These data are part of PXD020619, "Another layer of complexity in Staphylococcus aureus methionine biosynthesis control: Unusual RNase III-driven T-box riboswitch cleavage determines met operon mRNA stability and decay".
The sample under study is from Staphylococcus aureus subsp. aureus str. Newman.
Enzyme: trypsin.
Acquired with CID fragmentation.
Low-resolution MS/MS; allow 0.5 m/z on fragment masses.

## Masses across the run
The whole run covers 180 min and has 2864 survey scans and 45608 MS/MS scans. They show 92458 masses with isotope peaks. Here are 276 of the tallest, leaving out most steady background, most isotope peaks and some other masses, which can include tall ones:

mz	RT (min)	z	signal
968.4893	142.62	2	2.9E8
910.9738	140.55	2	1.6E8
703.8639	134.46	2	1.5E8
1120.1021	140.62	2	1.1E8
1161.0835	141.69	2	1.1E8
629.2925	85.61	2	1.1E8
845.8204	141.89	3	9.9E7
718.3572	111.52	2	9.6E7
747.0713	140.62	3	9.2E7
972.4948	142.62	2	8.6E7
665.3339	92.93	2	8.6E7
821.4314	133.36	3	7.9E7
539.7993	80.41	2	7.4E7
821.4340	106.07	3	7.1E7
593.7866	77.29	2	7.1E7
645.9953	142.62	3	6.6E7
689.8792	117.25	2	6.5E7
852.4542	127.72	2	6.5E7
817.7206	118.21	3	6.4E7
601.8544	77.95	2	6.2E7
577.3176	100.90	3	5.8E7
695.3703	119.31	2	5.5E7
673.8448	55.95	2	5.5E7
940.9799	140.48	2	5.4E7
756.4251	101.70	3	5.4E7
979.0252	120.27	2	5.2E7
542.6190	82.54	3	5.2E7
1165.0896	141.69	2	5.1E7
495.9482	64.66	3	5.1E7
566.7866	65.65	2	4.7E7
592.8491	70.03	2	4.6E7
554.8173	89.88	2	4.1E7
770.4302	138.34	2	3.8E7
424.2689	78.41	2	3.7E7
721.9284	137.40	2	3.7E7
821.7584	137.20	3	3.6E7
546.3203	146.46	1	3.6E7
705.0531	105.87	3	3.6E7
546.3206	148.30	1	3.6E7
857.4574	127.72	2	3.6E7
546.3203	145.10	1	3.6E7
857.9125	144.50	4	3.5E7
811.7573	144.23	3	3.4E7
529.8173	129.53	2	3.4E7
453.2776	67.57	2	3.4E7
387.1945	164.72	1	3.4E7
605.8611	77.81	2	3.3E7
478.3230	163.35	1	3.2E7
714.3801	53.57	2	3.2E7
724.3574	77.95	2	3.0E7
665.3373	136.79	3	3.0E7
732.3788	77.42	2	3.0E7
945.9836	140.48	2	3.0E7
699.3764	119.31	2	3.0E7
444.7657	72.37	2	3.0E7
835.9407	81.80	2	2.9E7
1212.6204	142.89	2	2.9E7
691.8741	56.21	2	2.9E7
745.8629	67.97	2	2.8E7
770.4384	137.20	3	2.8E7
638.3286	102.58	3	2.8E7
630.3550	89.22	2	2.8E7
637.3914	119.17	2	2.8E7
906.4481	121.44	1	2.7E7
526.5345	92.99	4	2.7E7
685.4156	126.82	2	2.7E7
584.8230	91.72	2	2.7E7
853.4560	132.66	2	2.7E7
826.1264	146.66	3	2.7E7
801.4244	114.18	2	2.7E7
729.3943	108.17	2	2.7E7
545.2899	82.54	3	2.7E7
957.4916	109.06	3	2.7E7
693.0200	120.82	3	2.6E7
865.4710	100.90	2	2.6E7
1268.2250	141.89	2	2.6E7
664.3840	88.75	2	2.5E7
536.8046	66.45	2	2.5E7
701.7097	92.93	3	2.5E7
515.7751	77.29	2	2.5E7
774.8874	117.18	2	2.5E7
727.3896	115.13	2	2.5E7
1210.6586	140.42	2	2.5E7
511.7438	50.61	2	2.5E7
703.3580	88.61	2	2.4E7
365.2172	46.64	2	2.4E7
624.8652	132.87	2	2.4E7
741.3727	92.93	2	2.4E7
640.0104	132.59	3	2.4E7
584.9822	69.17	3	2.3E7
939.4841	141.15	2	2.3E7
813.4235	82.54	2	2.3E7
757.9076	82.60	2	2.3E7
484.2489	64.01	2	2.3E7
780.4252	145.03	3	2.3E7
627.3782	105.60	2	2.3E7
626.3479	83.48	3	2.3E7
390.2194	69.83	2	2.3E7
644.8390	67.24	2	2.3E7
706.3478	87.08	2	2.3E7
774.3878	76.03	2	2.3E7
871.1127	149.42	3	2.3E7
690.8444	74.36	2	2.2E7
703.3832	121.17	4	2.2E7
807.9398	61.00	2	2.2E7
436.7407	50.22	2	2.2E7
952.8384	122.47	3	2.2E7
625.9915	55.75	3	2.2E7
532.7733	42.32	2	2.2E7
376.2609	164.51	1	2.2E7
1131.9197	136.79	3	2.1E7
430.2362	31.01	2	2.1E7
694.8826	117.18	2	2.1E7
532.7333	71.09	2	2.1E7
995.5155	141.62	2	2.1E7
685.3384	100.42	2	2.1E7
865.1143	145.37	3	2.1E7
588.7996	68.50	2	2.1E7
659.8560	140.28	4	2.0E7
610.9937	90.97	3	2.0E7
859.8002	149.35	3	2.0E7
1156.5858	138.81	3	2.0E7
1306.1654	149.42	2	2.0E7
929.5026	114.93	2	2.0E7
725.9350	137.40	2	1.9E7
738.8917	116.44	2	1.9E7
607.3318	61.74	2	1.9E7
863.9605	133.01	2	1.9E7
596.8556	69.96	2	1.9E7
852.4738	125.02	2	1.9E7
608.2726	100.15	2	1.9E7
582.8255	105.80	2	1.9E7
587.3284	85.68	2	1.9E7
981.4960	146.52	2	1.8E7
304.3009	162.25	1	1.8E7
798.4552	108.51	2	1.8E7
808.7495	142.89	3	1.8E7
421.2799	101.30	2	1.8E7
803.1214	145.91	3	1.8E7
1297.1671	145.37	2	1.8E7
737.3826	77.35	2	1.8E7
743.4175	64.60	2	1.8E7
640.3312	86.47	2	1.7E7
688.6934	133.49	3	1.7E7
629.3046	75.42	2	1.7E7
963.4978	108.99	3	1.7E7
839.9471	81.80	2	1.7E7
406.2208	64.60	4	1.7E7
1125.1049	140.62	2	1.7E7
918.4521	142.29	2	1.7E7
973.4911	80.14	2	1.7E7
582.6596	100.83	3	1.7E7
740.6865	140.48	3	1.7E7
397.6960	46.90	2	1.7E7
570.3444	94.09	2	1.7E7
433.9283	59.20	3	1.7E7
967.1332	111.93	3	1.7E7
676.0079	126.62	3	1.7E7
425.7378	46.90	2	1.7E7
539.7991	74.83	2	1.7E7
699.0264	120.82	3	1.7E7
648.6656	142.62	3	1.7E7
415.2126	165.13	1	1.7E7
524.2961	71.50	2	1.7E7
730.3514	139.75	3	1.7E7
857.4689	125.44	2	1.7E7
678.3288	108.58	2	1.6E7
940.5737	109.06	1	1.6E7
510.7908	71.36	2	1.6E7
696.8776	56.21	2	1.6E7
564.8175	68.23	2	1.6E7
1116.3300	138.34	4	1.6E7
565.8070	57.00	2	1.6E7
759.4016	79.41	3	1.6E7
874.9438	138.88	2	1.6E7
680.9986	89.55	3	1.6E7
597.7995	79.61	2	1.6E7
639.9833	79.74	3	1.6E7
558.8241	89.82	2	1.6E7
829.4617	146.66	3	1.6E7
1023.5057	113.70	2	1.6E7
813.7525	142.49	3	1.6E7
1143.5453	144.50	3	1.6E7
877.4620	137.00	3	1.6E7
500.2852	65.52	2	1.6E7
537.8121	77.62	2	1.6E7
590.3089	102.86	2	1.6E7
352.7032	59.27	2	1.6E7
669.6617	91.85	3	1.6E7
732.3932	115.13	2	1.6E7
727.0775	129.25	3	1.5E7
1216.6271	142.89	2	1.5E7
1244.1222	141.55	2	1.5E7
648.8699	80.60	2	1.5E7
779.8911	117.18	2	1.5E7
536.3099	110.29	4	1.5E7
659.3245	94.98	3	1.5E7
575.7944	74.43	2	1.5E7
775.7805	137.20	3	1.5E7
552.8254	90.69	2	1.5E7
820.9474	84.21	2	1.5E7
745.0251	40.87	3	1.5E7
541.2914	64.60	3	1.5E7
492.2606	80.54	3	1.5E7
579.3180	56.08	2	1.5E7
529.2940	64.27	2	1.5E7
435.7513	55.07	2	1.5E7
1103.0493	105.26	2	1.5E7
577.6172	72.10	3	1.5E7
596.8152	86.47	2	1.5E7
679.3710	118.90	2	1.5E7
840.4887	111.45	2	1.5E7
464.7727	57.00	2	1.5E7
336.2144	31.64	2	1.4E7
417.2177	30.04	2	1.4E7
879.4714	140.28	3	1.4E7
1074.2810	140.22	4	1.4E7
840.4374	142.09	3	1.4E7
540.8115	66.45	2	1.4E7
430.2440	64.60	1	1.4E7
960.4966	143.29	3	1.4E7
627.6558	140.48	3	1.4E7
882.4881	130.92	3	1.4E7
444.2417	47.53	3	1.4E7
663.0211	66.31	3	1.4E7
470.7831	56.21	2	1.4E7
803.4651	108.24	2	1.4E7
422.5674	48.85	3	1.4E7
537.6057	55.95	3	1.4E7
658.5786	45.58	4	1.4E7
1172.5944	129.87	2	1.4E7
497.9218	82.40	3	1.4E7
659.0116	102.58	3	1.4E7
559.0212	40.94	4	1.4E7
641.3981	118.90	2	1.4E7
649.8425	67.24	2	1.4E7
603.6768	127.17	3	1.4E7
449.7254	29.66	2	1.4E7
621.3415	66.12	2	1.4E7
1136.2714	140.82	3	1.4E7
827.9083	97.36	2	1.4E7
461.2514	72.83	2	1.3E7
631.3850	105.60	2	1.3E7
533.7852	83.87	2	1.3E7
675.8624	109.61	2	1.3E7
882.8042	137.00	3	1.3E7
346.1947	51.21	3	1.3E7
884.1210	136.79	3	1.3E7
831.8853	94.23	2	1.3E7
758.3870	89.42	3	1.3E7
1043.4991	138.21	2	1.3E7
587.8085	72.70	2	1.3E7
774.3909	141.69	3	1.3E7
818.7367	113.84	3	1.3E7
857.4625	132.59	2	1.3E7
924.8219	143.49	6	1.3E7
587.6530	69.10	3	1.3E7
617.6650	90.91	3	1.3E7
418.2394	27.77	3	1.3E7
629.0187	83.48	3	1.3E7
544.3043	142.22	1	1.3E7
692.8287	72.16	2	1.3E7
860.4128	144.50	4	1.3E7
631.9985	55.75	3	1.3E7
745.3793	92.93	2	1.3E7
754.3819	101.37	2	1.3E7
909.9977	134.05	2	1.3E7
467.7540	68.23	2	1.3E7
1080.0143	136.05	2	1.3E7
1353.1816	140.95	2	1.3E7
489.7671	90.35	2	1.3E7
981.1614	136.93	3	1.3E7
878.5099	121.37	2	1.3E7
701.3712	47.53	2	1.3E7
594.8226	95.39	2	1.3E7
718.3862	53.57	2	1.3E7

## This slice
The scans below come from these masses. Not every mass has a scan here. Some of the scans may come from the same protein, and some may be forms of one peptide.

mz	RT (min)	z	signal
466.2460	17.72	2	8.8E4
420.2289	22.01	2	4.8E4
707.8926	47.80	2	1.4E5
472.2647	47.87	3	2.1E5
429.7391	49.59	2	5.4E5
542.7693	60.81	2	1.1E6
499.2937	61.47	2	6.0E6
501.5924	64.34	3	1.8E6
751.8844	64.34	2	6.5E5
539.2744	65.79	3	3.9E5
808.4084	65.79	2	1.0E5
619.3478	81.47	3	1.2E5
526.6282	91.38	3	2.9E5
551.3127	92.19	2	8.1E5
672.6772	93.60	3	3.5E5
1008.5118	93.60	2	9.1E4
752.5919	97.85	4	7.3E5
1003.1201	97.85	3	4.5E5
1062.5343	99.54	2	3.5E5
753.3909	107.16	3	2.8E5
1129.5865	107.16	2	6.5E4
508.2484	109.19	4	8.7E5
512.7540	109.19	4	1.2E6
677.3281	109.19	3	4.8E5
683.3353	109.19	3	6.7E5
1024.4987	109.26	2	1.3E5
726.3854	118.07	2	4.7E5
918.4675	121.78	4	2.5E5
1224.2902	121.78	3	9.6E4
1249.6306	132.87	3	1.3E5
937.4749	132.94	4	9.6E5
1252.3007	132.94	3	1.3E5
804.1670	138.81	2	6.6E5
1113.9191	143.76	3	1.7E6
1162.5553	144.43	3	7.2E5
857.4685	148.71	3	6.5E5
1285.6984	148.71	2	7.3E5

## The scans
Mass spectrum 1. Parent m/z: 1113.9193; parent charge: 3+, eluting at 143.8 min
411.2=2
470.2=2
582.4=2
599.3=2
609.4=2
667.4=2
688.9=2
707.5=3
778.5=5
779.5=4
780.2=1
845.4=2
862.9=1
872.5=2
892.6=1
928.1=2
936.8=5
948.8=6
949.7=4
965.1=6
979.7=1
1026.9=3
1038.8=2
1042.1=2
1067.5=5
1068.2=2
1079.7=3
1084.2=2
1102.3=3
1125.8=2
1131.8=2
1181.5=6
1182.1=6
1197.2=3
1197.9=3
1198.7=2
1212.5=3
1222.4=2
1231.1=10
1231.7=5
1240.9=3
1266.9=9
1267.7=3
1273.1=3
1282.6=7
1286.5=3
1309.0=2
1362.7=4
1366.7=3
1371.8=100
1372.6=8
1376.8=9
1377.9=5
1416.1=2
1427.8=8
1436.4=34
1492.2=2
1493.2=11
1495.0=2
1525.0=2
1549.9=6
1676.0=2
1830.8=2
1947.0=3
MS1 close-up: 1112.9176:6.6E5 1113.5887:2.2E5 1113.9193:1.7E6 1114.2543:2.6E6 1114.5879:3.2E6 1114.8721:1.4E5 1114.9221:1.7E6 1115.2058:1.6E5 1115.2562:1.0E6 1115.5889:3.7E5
Potential peptides:
* ELNIEPLAVLDGFGSHGVDPSIMGIAPVGAVEK[Label:13C(6)15N(2)] | 90%
Labelled peaks: [(1231.1, "y25(2+)"), (1376.8, "y14"), (965.1, "y20(2+)"), (948.8, "y10"), (1181.5, "y24(2+)"), (1067.5, "y22(2+)"), (1377.9, "y14 M+1"), (936.8, "y19(2+)"), (778.5, "y8"), (949.7, "y10 M+1"), (707.5, "y7"), (1079.7, "y11"), (1947.0, "b19-NH3")]

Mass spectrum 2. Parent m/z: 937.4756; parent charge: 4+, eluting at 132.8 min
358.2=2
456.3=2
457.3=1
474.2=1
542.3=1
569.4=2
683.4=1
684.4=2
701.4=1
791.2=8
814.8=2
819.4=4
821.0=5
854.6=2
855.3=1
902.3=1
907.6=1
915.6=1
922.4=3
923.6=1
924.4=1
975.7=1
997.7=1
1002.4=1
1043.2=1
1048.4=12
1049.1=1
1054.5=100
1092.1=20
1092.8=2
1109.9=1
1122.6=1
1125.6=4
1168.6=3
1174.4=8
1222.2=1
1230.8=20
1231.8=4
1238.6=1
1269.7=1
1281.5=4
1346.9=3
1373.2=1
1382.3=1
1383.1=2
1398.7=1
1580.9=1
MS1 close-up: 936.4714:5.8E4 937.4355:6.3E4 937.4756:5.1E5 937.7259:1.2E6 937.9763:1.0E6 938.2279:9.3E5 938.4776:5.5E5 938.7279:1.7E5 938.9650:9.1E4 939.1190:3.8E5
Potential peptides:
* QVFVIPGNEAMTPIAEVHTEISEPDHQAILDFAK | 90%
Labelled peaks: [(1054.5, "y29(3+)"), (1092.1, "y30(3+)"), (1230.8, "y22(2+)"), (1048.4, "y29-H2O(3+)"), (1174.4, "y32(3+) or b22-NH3(2+)"), (821.0, "y22(3+)"), (1281.5, "y23(2+)"), (1125.6, "y20(2+)"), (1346.9, "y24(2+)"), (1168.6, "b11-H2O"), (814.8, "y22-H2O(3+)"), (569.4, "b5-H2O")]

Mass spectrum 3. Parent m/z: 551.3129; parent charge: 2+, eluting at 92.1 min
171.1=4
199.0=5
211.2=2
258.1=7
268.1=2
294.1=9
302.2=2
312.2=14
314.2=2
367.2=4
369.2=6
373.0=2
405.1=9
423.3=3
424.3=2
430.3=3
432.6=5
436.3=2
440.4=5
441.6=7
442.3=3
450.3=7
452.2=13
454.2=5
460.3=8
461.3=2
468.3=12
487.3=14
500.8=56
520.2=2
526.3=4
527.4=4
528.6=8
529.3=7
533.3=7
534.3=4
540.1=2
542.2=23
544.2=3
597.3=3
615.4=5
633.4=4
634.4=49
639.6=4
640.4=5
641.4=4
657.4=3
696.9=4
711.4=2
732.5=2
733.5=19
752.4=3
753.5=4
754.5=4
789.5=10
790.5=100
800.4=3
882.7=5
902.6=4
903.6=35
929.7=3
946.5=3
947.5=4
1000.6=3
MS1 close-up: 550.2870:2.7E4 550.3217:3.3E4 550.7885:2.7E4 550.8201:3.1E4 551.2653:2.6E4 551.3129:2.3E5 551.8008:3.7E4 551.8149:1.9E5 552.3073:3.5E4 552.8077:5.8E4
Potential peptides:
* TPIGVFGGAFK[Label:13C(6)15N(2)] | 99%
Labelled peaks: [(790.5, "y8"), (500.8, "y10(2+)"), (634.4, "y6"), (903.6, "y9"), (542.2, "p-H2O(2+)"), (733.5, "y7"), (487.3, "y5"), (312.2, "b3"), (452.2, "y9(2+)"), (468.3, "b5"), (294.1, "b3-H2O"), (450.3, "b5-H2O"), (369.2, "b4"), (199.0, "b2"), (440.4, "a5"), (615.4, "b6"), (367.2, "y7(2+)"), (947.5, "b10"), (171.1, "a2"), (597.3, "b6-H2O"), (1000.6, "y10"), (800.4, "b9"), (430.3, "y4"), (711.4, "b8-H2O"), (302.2, "y2")]

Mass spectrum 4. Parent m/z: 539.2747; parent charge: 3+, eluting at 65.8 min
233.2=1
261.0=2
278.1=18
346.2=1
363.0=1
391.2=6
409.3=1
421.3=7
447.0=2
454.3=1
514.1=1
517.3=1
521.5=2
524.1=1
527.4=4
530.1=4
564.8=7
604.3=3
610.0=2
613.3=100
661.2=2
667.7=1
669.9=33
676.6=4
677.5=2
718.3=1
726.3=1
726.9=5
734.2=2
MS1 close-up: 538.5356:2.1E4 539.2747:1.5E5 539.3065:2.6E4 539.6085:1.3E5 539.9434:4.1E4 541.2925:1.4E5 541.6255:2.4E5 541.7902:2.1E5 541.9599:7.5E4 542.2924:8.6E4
Potential peptides:
* YNIPTADYK[Label:13C(6)15N(2)]EVER[Label:13C(6)15N(4)] | 99%
Labelled peaks: [(613.3, "y10(2+)"), (669.9, "y11(2+)"), (278.1, "b2"), (421.3, "y6(2+)"), (564.8, "y9(2+)"), (391.2, "b3"), (726.9, "y12(2+)"), (604.3, "y10-H2O(2+)")]

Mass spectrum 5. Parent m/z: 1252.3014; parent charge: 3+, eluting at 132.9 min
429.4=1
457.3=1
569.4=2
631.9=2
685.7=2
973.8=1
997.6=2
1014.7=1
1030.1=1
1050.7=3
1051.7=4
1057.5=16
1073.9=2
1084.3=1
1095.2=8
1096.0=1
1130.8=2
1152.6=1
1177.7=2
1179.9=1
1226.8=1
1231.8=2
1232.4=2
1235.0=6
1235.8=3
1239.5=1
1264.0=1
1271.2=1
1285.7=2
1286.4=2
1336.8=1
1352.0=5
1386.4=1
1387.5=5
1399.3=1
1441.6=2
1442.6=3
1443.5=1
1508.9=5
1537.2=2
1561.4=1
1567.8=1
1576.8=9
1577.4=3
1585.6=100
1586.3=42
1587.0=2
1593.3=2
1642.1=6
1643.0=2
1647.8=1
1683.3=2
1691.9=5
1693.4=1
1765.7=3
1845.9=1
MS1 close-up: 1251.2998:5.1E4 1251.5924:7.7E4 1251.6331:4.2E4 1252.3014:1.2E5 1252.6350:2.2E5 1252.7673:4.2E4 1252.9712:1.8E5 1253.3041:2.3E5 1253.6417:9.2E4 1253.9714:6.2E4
Potential peptides:
* QVFVIPGNEAMTPIAEVHTEISEPDHQAILDFAK[Label:13C(6)15N(2)] | 60%
Labelled peaks: [(1235.0, "y22(2+)"), (1691.9, "b31(2+)"), (1765.7, "b32(2+)"), (1050.7, "y9")]

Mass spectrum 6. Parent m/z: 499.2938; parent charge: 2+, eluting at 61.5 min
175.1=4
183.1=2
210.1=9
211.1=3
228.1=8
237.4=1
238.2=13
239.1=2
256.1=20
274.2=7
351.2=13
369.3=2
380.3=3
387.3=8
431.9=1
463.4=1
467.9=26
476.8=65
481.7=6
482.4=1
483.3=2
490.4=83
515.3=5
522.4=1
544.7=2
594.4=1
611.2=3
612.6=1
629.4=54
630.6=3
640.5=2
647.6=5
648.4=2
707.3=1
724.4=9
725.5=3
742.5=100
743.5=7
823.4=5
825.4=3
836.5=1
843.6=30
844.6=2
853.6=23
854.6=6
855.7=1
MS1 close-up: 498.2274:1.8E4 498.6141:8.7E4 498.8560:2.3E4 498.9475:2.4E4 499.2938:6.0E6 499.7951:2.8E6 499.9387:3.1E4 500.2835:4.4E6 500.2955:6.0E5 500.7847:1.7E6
Potential peptides: no peptide assigned

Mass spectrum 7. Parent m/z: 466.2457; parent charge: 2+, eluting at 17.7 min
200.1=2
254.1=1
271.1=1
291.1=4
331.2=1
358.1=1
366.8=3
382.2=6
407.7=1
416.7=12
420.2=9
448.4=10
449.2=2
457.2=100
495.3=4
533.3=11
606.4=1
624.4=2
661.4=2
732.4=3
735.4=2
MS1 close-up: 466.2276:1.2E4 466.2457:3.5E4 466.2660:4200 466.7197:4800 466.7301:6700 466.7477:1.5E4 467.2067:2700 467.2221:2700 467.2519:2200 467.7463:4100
Potential peptides:
* QAAQIEGSK | 99%
Labelled peaks: [(457.2, "p-H2O(2+)"), (533.3, "y5"), (420.2, "y4"), (382.2, "b4-NH3"), (291.1, "y3"), (495.3, "b5-NH3"), (732.4, "y7"), (366.8, "y7(2+)"), (200.1, "b2"), (254.1, "b3-NH3"), (271.1, "b3")]

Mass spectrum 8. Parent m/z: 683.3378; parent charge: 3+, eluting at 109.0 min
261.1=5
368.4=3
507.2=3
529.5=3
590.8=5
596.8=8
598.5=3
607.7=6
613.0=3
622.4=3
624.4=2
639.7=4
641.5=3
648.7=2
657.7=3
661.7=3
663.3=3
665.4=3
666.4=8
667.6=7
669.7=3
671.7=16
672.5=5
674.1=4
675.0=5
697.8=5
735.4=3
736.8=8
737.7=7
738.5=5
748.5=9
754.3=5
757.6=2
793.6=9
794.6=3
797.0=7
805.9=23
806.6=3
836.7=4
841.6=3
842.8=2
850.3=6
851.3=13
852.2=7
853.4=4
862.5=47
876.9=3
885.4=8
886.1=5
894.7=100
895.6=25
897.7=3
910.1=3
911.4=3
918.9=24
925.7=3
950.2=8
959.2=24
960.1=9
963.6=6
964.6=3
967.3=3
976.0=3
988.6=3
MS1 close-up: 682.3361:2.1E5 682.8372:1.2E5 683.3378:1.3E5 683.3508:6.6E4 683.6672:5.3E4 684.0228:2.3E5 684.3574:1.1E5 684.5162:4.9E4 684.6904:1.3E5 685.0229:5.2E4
Potential peptides:
* MESDLMQHIIDLDEGK[Label:13C(6)15N(2)]R[Label:13C(6)15N(4)] | 99%
Labelled peaks: [(894.7, "y15(2+)"), (959.2, "y16(2+)"), (671.7, "y11(2+)"), (851.3, "y14(2+)"), (793.6, "y13(2+)"), (596.8, "y15(3+)"), (736.8, "y12(2+)"), (963.6, "y8"), (850.3, "y7"), (261.1, "b2"), (507.2, "y4"), (735.4, "y6"), (964.6, "y8 M+1"), (622.4, "y5")]

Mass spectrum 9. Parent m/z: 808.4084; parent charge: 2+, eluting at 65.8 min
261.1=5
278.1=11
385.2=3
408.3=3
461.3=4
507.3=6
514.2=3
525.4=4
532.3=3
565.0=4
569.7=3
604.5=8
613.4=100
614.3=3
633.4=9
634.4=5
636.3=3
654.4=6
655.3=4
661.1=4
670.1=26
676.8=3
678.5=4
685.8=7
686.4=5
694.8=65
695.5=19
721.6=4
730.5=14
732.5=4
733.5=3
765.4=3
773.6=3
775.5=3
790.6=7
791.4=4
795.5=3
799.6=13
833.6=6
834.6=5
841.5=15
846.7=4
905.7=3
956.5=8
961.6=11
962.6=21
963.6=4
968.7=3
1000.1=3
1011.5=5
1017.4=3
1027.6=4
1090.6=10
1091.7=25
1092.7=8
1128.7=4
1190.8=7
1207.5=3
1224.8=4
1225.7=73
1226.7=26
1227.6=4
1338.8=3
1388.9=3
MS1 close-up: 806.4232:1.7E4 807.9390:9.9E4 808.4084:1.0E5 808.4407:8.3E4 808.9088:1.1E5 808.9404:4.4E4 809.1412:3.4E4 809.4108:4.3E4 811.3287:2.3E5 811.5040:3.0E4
The same neutral mass as scan 4, in a different charge state and at about the same time. The peaks in common include scan 4's b2, y9(2+), y10(2+) and y11(2+).
Potential peptides:
* YNIPTADYK[Label:13C(6)15N(2)]EVER[Label:13C(6)15N(4)] | 99%
Labelled peaks: [(613.4, "y10(2+)"), (1225.7, "y10"), (1226.7, "y10 M+1"), (670.1, "y11(2+)"), (841.5, "y6"), (799.6, "p-H2O(2+)"), (278.1, "b2"), (604.5, "y10-H2O(2+)"), (956.5, "y7"), (261.1, "b2-NH3"), (525.4, "y4-NH3"), (565.0, "y9(2+)"), (1027.6, "y8"), (678.5, "y5"), (1128.7, "y9"), (1338.8, "y11"), (775.5, "b7")]

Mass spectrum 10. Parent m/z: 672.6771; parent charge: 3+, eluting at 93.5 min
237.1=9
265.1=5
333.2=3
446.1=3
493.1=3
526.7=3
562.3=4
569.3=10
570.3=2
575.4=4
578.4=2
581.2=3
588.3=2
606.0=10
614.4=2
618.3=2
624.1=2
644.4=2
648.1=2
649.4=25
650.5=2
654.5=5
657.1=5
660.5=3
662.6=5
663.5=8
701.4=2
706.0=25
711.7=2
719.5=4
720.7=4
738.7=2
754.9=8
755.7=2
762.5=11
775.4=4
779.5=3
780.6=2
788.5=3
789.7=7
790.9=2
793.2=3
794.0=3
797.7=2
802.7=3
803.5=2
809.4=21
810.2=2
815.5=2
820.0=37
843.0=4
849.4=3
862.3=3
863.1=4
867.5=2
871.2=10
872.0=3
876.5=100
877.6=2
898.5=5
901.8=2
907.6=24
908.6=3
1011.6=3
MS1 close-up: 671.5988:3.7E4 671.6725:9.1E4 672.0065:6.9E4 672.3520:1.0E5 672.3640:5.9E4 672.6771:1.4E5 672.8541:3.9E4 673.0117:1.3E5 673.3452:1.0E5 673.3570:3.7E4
Potential peptides:
* TYIDLLSSASSQNVGHAPR | 90%
Labelled peaks: [(876.5, "y17(2+)"), (820.0, "y16(2+)"), (649.4, "y13(2+)"), (706.0, "y14(2+)"), (762.5, "y15(2+)"), (606.0, "y12(2+)"), (237.1, "a2"), (265.1, "b2"), (719.5, "b6"), (562.3, "y11(2+)"), (493.1, "b4"), (701.4, "b6-H2O"), (588.3, "b5-H2O")]

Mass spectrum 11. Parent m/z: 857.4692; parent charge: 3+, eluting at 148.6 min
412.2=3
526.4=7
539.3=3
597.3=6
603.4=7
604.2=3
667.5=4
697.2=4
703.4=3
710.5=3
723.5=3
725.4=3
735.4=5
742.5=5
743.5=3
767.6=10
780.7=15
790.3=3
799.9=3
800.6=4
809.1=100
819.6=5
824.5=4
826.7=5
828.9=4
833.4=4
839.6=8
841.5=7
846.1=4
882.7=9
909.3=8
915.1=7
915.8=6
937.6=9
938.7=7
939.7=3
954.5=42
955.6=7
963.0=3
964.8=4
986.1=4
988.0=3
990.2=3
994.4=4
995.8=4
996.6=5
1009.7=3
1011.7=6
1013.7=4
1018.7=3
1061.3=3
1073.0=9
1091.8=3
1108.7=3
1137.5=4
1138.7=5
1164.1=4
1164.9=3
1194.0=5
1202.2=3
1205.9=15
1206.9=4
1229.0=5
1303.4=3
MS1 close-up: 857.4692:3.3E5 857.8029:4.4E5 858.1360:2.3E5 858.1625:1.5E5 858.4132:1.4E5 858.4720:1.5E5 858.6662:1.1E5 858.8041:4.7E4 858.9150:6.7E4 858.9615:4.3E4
Potential peptides:
* QNVDWVVIGPEQPLIDGLADILR[Label:13C(6)15N(4)] | 99%
Labelled peaks: [(809.1, "y15(2+)"), (954.5, "b8"), (1205.9, "y11"), (780.7, "y14(2+)"), (767.6, "y7"), (937.6, "b8-NH3"), (882.7, "y8"), (915.1, "y17(2+)"), (938.7, "b8-NH3 M+1"), (526.4, "y4"), (841.5, "b7"), (1011.7, "b9"), (742.5, "b6"), (667.5, "y12(2+)"), (995.8, "y9"), (1206.9, "y11 M+1"), (964.8, "y18(2+)"), (824.5, "b7-NH3"), (710.5, "y6")]

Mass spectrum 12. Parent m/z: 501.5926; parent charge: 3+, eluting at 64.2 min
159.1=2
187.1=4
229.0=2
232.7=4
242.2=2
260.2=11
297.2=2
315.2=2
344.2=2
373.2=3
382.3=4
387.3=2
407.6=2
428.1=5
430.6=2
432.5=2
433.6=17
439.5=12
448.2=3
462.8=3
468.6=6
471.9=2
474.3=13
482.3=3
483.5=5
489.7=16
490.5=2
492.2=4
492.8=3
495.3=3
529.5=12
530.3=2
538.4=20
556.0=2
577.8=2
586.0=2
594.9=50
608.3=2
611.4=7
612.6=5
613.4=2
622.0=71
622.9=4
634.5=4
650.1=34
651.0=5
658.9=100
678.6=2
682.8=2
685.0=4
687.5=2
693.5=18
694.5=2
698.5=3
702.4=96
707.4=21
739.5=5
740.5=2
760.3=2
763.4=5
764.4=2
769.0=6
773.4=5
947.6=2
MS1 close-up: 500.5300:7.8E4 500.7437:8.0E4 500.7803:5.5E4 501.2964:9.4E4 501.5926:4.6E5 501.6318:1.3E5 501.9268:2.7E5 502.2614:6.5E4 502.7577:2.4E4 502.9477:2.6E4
Potential peptides:
* VSQIQSDHLFYR[Label:13C(6)15N(4)] | 99%
Labelled peaks: [(658.9, "y10(2+)"), (702.4, "y11(2+)"), (594.9, "y9(2+)"), (538.4, "y8(2+) or b5-H2O"), (693.5, "y11-H2O(2+)"), (433.6, "y10-H2O(3+)"), (474.3, "y7(2+)"), (529.5, "y8-H2O(2+)"), (187.1, "b2"), (448.2, "b8(2+)"), (495.3, "y3"), (297.2, "b3-H2O"), (315.2, "b3"), (947.6, "y7")]

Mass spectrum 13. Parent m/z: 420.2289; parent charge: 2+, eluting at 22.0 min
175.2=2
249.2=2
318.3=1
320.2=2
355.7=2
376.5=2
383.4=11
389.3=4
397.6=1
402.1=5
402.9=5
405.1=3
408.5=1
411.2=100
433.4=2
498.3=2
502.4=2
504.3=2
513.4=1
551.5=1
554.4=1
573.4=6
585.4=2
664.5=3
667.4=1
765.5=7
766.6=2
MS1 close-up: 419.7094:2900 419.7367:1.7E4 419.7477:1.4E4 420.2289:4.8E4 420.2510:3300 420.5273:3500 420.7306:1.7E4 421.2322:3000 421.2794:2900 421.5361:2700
Potential peptides:
* EHALAYK[Label:13C(6)15N(2)] | 99%
Labelled peaks: [(411.2, "p-H2O(2+)"), (573.4, "y5"), (389.3, "y3"), (249.2, "b2-H2O"), (502.4, "y4")]

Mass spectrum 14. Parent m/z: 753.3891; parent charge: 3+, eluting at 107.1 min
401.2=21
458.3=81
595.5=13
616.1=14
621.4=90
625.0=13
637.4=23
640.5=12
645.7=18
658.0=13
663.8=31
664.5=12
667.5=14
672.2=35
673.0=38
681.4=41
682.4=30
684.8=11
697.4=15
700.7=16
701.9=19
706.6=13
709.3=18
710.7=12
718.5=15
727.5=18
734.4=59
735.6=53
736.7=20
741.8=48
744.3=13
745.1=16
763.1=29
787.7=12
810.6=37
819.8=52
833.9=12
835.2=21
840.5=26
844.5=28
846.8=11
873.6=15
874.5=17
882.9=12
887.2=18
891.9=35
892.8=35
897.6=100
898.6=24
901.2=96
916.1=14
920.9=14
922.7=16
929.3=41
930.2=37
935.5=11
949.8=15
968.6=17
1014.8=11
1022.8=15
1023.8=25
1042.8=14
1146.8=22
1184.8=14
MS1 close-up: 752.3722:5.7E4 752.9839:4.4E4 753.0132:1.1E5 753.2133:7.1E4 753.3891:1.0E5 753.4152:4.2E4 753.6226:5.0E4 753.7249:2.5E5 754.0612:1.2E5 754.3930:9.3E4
Potential peptides:
* QAINHGINLLDTAYIYGPER | 99%
Labelled peaks: [(897.6, "y7"), (901.2, "b16(2+)"), (621.4, "y5 or b6"), (458.3, "y4"), (734.4, "y6 or b7"), (819.8, "y14(2+) or b15(2+)"), (929.3, "b17(2+)"), (681.4, "b13(2+)"), (810.6, "b15-H2O(2+) or y14-H2O(2+)"), (763.1, "y13(2+) or b14(2+)"), (898.6, "y7 M+1"), (401.2, "y3"), (968.6, "y8"), (1042.8, "b19(2+)"), (595.5, "b11(2+)")]

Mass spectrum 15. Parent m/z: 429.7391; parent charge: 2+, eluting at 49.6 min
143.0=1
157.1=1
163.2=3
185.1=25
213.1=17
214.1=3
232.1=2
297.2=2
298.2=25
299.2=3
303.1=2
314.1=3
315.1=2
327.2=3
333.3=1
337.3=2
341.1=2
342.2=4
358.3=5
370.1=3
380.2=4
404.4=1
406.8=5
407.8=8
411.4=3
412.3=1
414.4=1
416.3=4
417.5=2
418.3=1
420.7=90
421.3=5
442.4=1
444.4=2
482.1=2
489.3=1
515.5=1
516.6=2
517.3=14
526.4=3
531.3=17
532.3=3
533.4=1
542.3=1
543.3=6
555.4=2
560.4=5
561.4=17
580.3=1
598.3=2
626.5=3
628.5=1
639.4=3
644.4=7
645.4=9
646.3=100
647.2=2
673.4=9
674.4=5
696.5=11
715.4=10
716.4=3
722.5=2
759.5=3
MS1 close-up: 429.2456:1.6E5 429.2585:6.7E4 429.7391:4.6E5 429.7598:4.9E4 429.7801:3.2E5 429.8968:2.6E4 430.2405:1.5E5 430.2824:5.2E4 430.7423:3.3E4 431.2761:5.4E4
Potential peptides:
* VIEFNAR[Label:13C(6)15N(4)] | 95%
Labelled peaks: [(646.3, "y5"), (420.7, "p-H2O(2+)"), (185.1, "y1 or a2"), (213.1, "b2"), (517.3, "y4"), (674.4, "b6"), (342.2, "b3"), (380.2, "y6(2+)"), (759.5, "y6"), (370.1, "y3"), (647.2, "y5 M+1")]

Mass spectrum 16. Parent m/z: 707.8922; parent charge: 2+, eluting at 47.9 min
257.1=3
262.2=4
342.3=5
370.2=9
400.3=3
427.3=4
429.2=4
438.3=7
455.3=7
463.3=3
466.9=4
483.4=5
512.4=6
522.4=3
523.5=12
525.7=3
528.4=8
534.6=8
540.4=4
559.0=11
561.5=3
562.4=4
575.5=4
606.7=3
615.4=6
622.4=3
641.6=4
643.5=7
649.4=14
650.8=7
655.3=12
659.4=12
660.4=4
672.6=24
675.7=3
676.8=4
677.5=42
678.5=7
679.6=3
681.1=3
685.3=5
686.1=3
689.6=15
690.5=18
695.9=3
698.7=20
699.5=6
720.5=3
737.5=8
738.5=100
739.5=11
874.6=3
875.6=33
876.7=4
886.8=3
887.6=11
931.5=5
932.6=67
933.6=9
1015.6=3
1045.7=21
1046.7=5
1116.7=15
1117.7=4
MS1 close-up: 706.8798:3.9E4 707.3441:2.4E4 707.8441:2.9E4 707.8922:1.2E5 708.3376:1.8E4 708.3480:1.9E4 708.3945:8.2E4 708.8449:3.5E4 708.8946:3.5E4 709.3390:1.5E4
Potential peptides:
* GGAIALGHPIGASGAR[Label:13C(6)15N(4)] | 99%
Labelled peaks: [(738.5, "y8"), (932.6, "y10"), (677.5, "b8"), (875.6, "y9"), (1045.7, "y11"), (1116.7, "y12"), (649.4, "a8"), (523.5, "y11(2+)"), (659.4, "b8-H2O"), (739.5, "y8 M+1"), (887.6, "b10"), (559.0, "y12(2+)"), (370.2, "b5 or y8(2+)"), (933.6, "y10 M+1"), (528.4, "y6"), (678.5, "b8 M+1"), (438.3, "y9(2+)"), (512.4, "a7"), (342.3, "a5"), (1046.7, "y11 M+1"), (483.4, "b6"), (1117.7, "y12 M+1"), (660.4, "b8-H2O M+1"), (540.4, "b7"), (466.9, "y10(2+)"), (641.6, "y7"), (876.7, "y9 M+1"), (720.5, "y8-H2O"), (1015.6, "b12"), (522.4, "b7-H2O"), (400.3, "y4")]

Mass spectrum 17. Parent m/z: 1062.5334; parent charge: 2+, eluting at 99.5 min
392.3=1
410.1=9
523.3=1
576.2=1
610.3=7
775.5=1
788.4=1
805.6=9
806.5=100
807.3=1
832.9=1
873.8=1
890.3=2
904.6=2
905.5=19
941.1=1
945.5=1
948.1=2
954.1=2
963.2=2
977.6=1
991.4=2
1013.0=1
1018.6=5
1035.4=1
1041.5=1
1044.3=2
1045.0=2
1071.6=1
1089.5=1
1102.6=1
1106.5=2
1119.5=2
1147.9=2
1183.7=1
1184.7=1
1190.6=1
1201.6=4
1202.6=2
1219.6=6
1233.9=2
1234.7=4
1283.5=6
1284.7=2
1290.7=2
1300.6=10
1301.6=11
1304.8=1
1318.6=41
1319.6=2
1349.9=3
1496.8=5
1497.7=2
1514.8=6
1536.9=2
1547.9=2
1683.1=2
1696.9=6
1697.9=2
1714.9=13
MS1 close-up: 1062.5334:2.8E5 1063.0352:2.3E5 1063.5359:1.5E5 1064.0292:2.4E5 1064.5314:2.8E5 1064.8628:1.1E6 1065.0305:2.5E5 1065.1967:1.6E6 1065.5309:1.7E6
Potential peptides:
* AQQNGEFDSEIVPVSIPQR[Label:13C(6)15N(4)] | 99%
Labelled peaks: [(806.5, "y7"), (1318.6, "b12"), (905.5, "y8"), (1714.9, "b16"), (1301.6, "b12-NH3"), (1300.6, "b12-H2O"), (410.1, "y3"), (1219.6, "b11"), (1514.8, "b14"), (1696.9, "b16-H2O"), (1018.6, "y9"), (1201.6, "b11-H2O"), (1234.7, "y11"), (1349.9, "y12"), (1106.5, "b10"), (954.1, "y17-H2O(2+)"), (963.2, "y17(2+)"), (1319.6, "b12 M+1"), (523.3, "y4")]

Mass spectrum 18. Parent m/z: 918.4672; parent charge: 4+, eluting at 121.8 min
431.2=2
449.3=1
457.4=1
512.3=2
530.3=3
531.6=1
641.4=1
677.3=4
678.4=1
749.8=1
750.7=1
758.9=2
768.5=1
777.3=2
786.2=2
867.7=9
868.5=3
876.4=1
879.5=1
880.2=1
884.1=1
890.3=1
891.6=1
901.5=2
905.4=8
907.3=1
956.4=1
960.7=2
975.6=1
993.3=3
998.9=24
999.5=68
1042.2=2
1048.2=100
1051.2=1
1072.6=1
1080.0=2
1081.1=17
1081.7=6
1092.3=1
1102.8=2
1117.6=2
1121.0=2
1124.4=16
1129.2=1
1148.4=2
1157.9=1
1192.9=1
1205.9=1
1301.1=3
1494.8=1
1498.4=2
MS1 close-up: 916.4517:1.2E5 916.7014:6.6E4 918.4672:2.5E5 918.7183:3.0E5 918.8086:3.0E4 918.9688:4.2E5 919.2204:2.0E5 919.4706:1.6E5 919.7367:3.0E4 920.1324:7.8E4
Potential peptides:
* SDVEVFPIALGTNAVGGHNLYPNLDEEQGK[Label:13C(6)15N(2)]DVVR[Label:13C(6)15N(4)] | 90%
Labelled peaks: [(1048.2, "y29(3+)"), (998.9, "y28(3+)"), (1081.1, "y30(3+)"), (1124.4, "y31(3+) or b32-NH3(3+)"), (867.7, "y24(3+)"), (905.4, "y25(3+)"), (677.3, "b6"), (1301.1, "y24(2+)"), (530.3, "b5"), (758.9, "y13(2+)"), (678.4, "b6 M+1")]

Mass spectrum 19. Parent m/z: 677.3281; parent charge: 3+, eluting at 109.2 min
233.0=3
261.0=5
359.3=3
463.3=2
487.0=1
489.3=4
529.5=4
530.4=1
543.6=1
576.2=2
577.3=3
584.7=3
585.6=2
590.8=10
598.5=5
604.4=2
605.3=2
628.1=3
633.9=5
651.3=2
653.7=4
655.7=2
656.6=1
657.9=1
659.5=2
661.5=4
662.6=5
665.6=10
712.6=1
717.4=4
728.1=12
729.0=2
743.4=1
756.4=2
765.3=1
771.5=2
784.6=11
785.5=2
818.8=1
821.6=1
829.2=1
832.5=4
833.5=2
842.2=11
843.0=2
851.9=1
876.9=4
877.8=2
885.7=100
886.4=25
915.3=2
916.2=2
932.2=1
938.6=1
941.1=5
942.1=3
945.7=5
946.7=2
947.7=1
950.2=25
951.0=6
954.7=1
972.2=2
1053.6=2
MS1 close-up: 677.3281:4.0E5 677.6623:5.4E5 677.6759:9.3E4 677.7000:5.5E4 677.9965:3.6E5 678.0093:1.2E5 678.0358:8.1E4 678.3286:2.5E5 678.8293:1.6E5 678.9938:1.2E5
Compared with scan 8, this peptide measures about 18.03 Da lighter. The peaks in common include scan 8's b2. Shifted by that mass: that scan's y4 to 489.3, y5 to 604.4, y6 to 717.4, y7 to 832.5, y8 to 945.7.
Potential peptides:
* MESDLMQHIIDLDEGKR | 99%
Labelled peaks: [(885.7, "y15(2+)"), (950.2, "y16(2+)"), (728.1, "y12(2+)"), (784.6, "y13(2+)"), (842.2, "y14(2+)"), (590.8, "b10-H2O(2+) or y15(3+)"), (261.0, "b2"), (945.7, "y8"), (662.6, "y11(2+)"), (598.5, "y10(2+)"), (832.5, "y7"), (717.4, "y6"), (489.3, "y4"), (359.3, "y6(2+)"), (233.0, "a2"), (604.4, "y5"), (576.2, "b5"), (946.7, "y8 M+1"), (833.5, "y7 M+1")]

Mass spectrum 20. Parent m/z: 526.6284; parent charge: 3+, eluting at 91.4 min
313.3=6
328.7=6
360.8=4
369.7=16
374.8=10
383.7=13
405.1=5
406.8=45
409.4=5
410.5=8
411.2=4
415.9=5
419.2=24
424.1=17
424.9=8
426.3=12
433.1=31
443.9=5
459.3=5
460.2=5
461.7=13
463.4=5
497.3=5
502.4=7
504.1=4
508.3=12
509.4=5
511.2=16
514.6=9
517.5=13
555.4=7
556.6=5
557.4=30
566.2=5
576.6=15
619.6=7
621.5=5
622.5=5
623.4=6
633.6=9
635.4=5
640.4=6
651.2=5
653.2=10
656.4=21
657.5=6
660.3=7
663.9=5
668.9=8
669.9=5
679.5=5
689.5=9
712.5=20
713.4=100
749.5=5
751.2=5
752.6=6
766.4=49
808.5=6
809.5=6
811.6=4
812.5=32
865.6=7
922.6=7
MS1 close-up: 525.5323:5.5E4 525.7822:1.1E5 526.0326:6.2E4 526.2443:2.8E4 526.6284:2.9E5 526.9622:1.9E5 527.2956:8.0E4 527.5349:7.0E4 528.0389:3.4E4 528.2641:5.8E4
Potential peptides:
* WK[Label:13C(6)15N(2)]NESIVGVMLASK[Label:13C(6)15N(2)] | 99%
Labelled peaks: [(713.4, "y7"), (766.4, "b6"), (406.8, "y8(2+)"), (812.5, "y8"), (433.1, "b7(2+)"), (557.4, "y5"), (419.2, "b3-H2O"), (656.4, "y6"), (712.5, "b13(2+)"), (511.2, "b9(2+)"), (383.7, "b6(2+)"), (461.7, "b8(2+)"), (426.3, "y4"), (653.2, "b5"), (633.6, "b11(2+)"), (668.9, "b12(2+)"), (922.6, "b8"), (865.6, "b7"), (657.5, "y6 M+1"), (313.3, "y3"), (463.4, "y9(2+)")]

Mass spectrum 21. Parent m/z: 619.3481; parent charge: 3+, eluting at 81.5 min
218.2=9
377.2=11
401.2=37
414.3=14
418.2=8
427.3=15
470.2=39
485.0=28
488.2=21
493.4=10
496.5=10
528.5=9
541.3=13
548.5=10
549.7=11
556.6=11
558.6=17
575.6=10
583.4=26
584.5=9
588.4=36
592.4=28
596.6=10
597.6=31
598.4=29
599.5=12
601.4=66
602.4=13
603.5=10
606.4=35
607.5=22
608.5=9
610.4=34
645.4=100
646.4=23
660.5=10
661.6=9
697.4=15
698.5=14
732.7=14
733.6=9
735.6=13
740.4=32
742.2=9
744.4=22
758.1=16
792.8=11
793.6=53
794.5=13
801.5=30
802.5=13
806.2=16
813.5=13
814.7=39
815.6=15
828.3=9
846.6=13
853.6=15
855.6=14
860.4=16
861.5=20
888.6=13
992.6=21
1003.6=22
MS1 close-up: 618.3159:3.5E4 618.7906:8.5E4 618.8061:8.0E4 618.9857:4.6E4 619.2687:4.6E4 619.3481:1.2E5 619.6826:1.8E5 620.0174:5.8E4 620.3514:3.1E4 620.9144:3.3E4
Potential peptides:
* MNKPIGVIDSGVGGLTVAK | 99%
Labelled peaks: [(645.4, "y7"), (401.2, "y9(2+)"), (588.4, "y6"), (606.4, "b12(2+)"), (740.4, "b7"), (801.5, "y9"), (485.0, "b9(2+)"), (646.4, "y7 M+1"), (744.4, "y8"), (1003.6, "y11"), (806.2, "y17(2+)"), (853.6, "b8"), (427.3, "b8(2+)"), (855.6, "b18(2+)"), (888.6, "y10"), (802.5, "y9 M+1"), (846.6, "b18-H2O(2+)"), (218.2, "y2"), (528.5, "b10(2+)"), (742.2, "y16(2+)")]

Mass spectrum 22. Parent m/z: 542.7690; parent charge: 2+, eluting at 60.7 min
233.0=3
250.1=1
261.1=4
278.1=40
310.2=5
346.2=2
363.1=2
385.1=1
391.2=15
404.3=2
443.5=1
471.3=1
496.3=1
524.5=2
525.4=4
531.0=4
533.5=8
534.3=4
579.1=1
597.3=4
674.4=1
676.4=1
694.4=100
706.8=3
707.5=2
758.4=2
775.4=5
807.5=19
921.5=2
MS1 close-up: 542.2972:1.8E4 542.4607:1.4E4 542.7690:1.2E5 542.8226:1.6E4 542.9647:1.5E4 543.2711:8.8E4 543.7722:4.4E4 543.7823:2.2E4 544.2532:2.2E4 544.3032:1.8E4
Relative to scan 9, this peptide measures about 531.28 Da lighter. Shared peaks include that scan's b2 and b7. Moved by the same mass: that scan's y6 to 310.2 (y2 here), y9 to 597.3 (y5 here), y10 to 694.4 (y6 here), y11 to 807.5 (y7 here).
Potential peptides:
* YNIPTADYK | 99%
Labelled peaks: [(694.4, "y6"), (278.1, "b2"), (807.5, "y7"), (391.2, "b3"), (310.2, "y2"), (775.4, "b7"), (261.1, "b2-NH3"), (597.3, "y5"), (250.1, "a2")]

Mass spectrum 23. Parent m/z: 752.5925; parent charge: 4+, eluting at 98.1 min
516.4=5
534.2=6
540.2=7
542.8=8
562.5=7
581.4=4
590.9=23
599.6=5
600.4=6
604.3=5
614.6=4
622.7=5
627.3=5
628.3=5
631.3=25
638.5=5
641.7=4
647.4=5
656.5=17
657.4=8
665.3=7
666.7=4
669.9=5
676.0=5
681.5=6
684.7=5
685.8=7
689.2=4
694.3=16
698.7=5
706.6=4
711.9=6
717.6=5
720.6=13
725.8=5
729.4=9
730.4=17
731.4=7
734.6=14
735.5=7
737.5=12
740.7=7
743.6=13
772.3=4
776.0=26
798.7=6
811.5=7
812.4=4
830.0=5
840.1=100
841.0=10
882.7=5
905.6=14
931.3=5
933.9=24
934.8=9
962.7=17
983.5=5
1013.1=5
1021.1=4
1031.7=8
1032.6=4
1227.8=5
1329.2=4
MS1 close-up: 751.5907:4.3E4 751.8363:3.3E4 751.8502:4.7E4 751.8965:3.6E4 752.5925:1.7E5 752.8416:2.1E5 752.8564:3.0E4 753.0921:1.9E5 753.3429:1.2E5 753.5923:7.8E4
Potential peptides:
* AFDHDEGPNTGGMGAYC[Carbamidomethyl]PVPHISDDVLK[Label:13C(6)15N(2)] | 99%
Labelled peaks: [(840.1, "y15(2+)"), (776.0, "y13(2+)"), (933.9, "y17(2+)"), (962.7, "y18(2+)"), (905.6, "y16(2+)"), (720.6, "b15-H2O(2+)"), (729.4, "b15(2+)"), (542.8, "b10(2+)"), (1031.7, "y9"), (983.5, "b9"), (1227.8, "y11"), (1013.1, "y19(2+)"), (1032.6, "y9 M+1"), (772.3, "b7")]

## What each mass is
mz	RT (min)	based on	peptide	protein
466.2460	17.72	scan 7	QAAQIEGSK	purD
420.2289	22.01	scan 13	EHALAYK[Label:13C(6)15N(2)]	purD
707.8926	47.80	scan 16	GGAIALGHPIGASGAR[Label:13C(6)15N(4)]	SAV0354
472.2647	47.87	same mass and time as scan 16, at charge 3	GGAIALGHPIGASGAR[Label:13C(6)15N(4)]	SAV0354
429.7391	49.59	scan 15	VIEFNAR[Label:13C(6)15N(4)]	purD
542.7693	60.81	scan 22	YNIPTADYK	purD
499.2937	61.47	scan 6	not assigned	-
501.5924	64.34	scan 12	VSQIQSDHLFYR[Label:13C(6)15N(4)]	purD
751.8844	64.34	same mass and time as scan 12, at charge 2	VSQIQSDHLFYR[Label:13C(6)15N(4)]	purD
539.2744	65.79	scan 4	YNIPTADYK[Label:13C(6)15N(2)]EVER[Label:13C(6)15N(4)]	purD
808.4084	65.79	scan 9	YNIPTADYK[Label:13C(6)15N(2)]EVER[Label:13C(6)15N(4)]	purD
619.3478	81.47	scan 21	MNKPIGVIDSGVGGLTVAK	murI
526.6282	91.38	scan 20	WK[Label:13C(6)15N(2)]NESIVGVMLASK[Label:13C(6)15N(2)]	purD
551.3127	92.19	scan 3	TPIGVFGGAFK[Label:13C(6)15N(2)]	SAV0354
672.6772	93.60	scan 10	TYIDLLSSASSQNVGHAPR	(S)-3-amino-2-methylpropionate transaminase (A0A0H3KF96)
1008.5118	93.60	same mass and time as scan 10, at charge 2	TYIDLLSSASSQNVGHAPR	(S)-3-amino-2-methylpropionate transaminase (A0A0H3KF96)
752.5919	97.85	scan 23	AFDHDEGPNTGGMGAYC[Carbamidomethyl]PVPHISDDVLK[Label:13C(6)15N(2)]	purD
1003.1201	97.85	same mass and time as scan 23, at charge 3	AFDHDEGPNTGGMGAYC[Carbamidomethyl]PVPHISDDVLK[Label:13C(6)15N(2)]	purD
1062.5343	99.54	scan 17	AQQNGEFDSEIVPVSIPQR[Label:13C(6)15N(4)]	SAV0354
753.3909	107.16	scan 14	QAINHGINLLDTAYIYGPER	Aldo/keto reductase family protein (A0A0H3KB88)
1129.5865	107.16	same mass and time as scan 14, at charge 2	QAINHGINLLDTAYIYGPER	Aldo/keto reductase family protein (A0A0H3KB88)
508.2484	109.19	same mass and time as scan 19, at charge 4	MESDLMQHIIDLDEGKR	purD
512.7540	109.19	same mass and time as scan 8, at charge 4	MESDLMQHIIDLDEGK[Label:13C(6)15N(2)]R[Label:13C(6)15N(4)]	purD
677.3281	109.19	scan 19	MESDLMQHIIDLDEGKR	purD
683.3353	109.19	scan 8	MESDLMQHIIDLDEGK[Label:13C(6)15N(2)]R[Label:13C(6)15N(4)]	purD
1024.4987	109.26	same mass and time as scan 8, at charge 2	MESDLMQHIIDLDEGK[Label:13C(6)15N(2)]R[Label:13C(6)15N(4)]	purD
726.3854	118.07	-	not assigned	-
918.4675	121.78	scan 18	SDVEVFPIALGTNAVGGHNLYPNLDEEQGK[Label:13C(6)15N(2)]DVVR[Label:13C(6)15N(4)]	Aldo/keto reductase family protein (A0A0H3KB88)
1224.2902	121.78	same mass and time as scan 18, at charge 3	SDVEVFPIALGTNAVGGHNLYPNLDEEQGK[Label:13C(6)15N(2)]DVVR[Label:13C(6)15N(4)]	Aldo/keto reductase family protein (A0A0H3KB88)
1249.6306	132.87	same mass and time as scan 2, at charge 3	QVFVIPGNEAMTPIAEVHTEISEPDHQAILDFAK	a variant or close relative of purD
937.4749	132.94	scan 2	QVFVIPGNEAMTPIAEVHTEISEPDHQAILDFAK	a variant or close relative of purD
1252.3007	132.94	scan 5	QVFVIPGNEAMTPIAEVHTEISEPDHQAILDFAK[Label:13C(6)15N(2)] (uncertain)	a variant or close relative of purD, if the peptide is right
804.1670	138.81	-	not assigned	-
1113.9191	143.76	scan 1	ELNIEPLAVLDGFGSHGVDPSIMGIAPVGAVEK[Label:13C(6)15N(2)]	SAV0354
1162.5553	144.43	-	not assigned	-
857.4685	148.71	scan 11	QNVDWVVIGPEQPLIDGLADILR[Label:13C(6)15N(4)]	purD
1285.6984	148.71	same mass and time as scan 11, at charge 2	QNVDWVVIGPEQPLIDGLADILR[Label:13C(6)15N(4)]	purD

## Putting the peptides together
- Scans 1, 3, 16 and 17: 4 peptides of Probable acetyl-CoA acyltransferase (SAV0354, Q99WM3). These scans cover residues 12-22, 189-207, 267-299 and 342-357 of its 393 residues.
- Scans 2, 4, 7, 8, 9, 11, 12, 13, 15, 19, 20, 22 and 23: 11 peptides of Phosphoribosylamine--glycine ligase (purD, P65895) or of its close relatives. Scan 5 may belong here too.
- Scans 14 and 18: 2 peptides of Aldo/keto reductase family protein (NWMN_0572, A0A0H3KB88). These scans cover residues 10-63 of its 312 residues.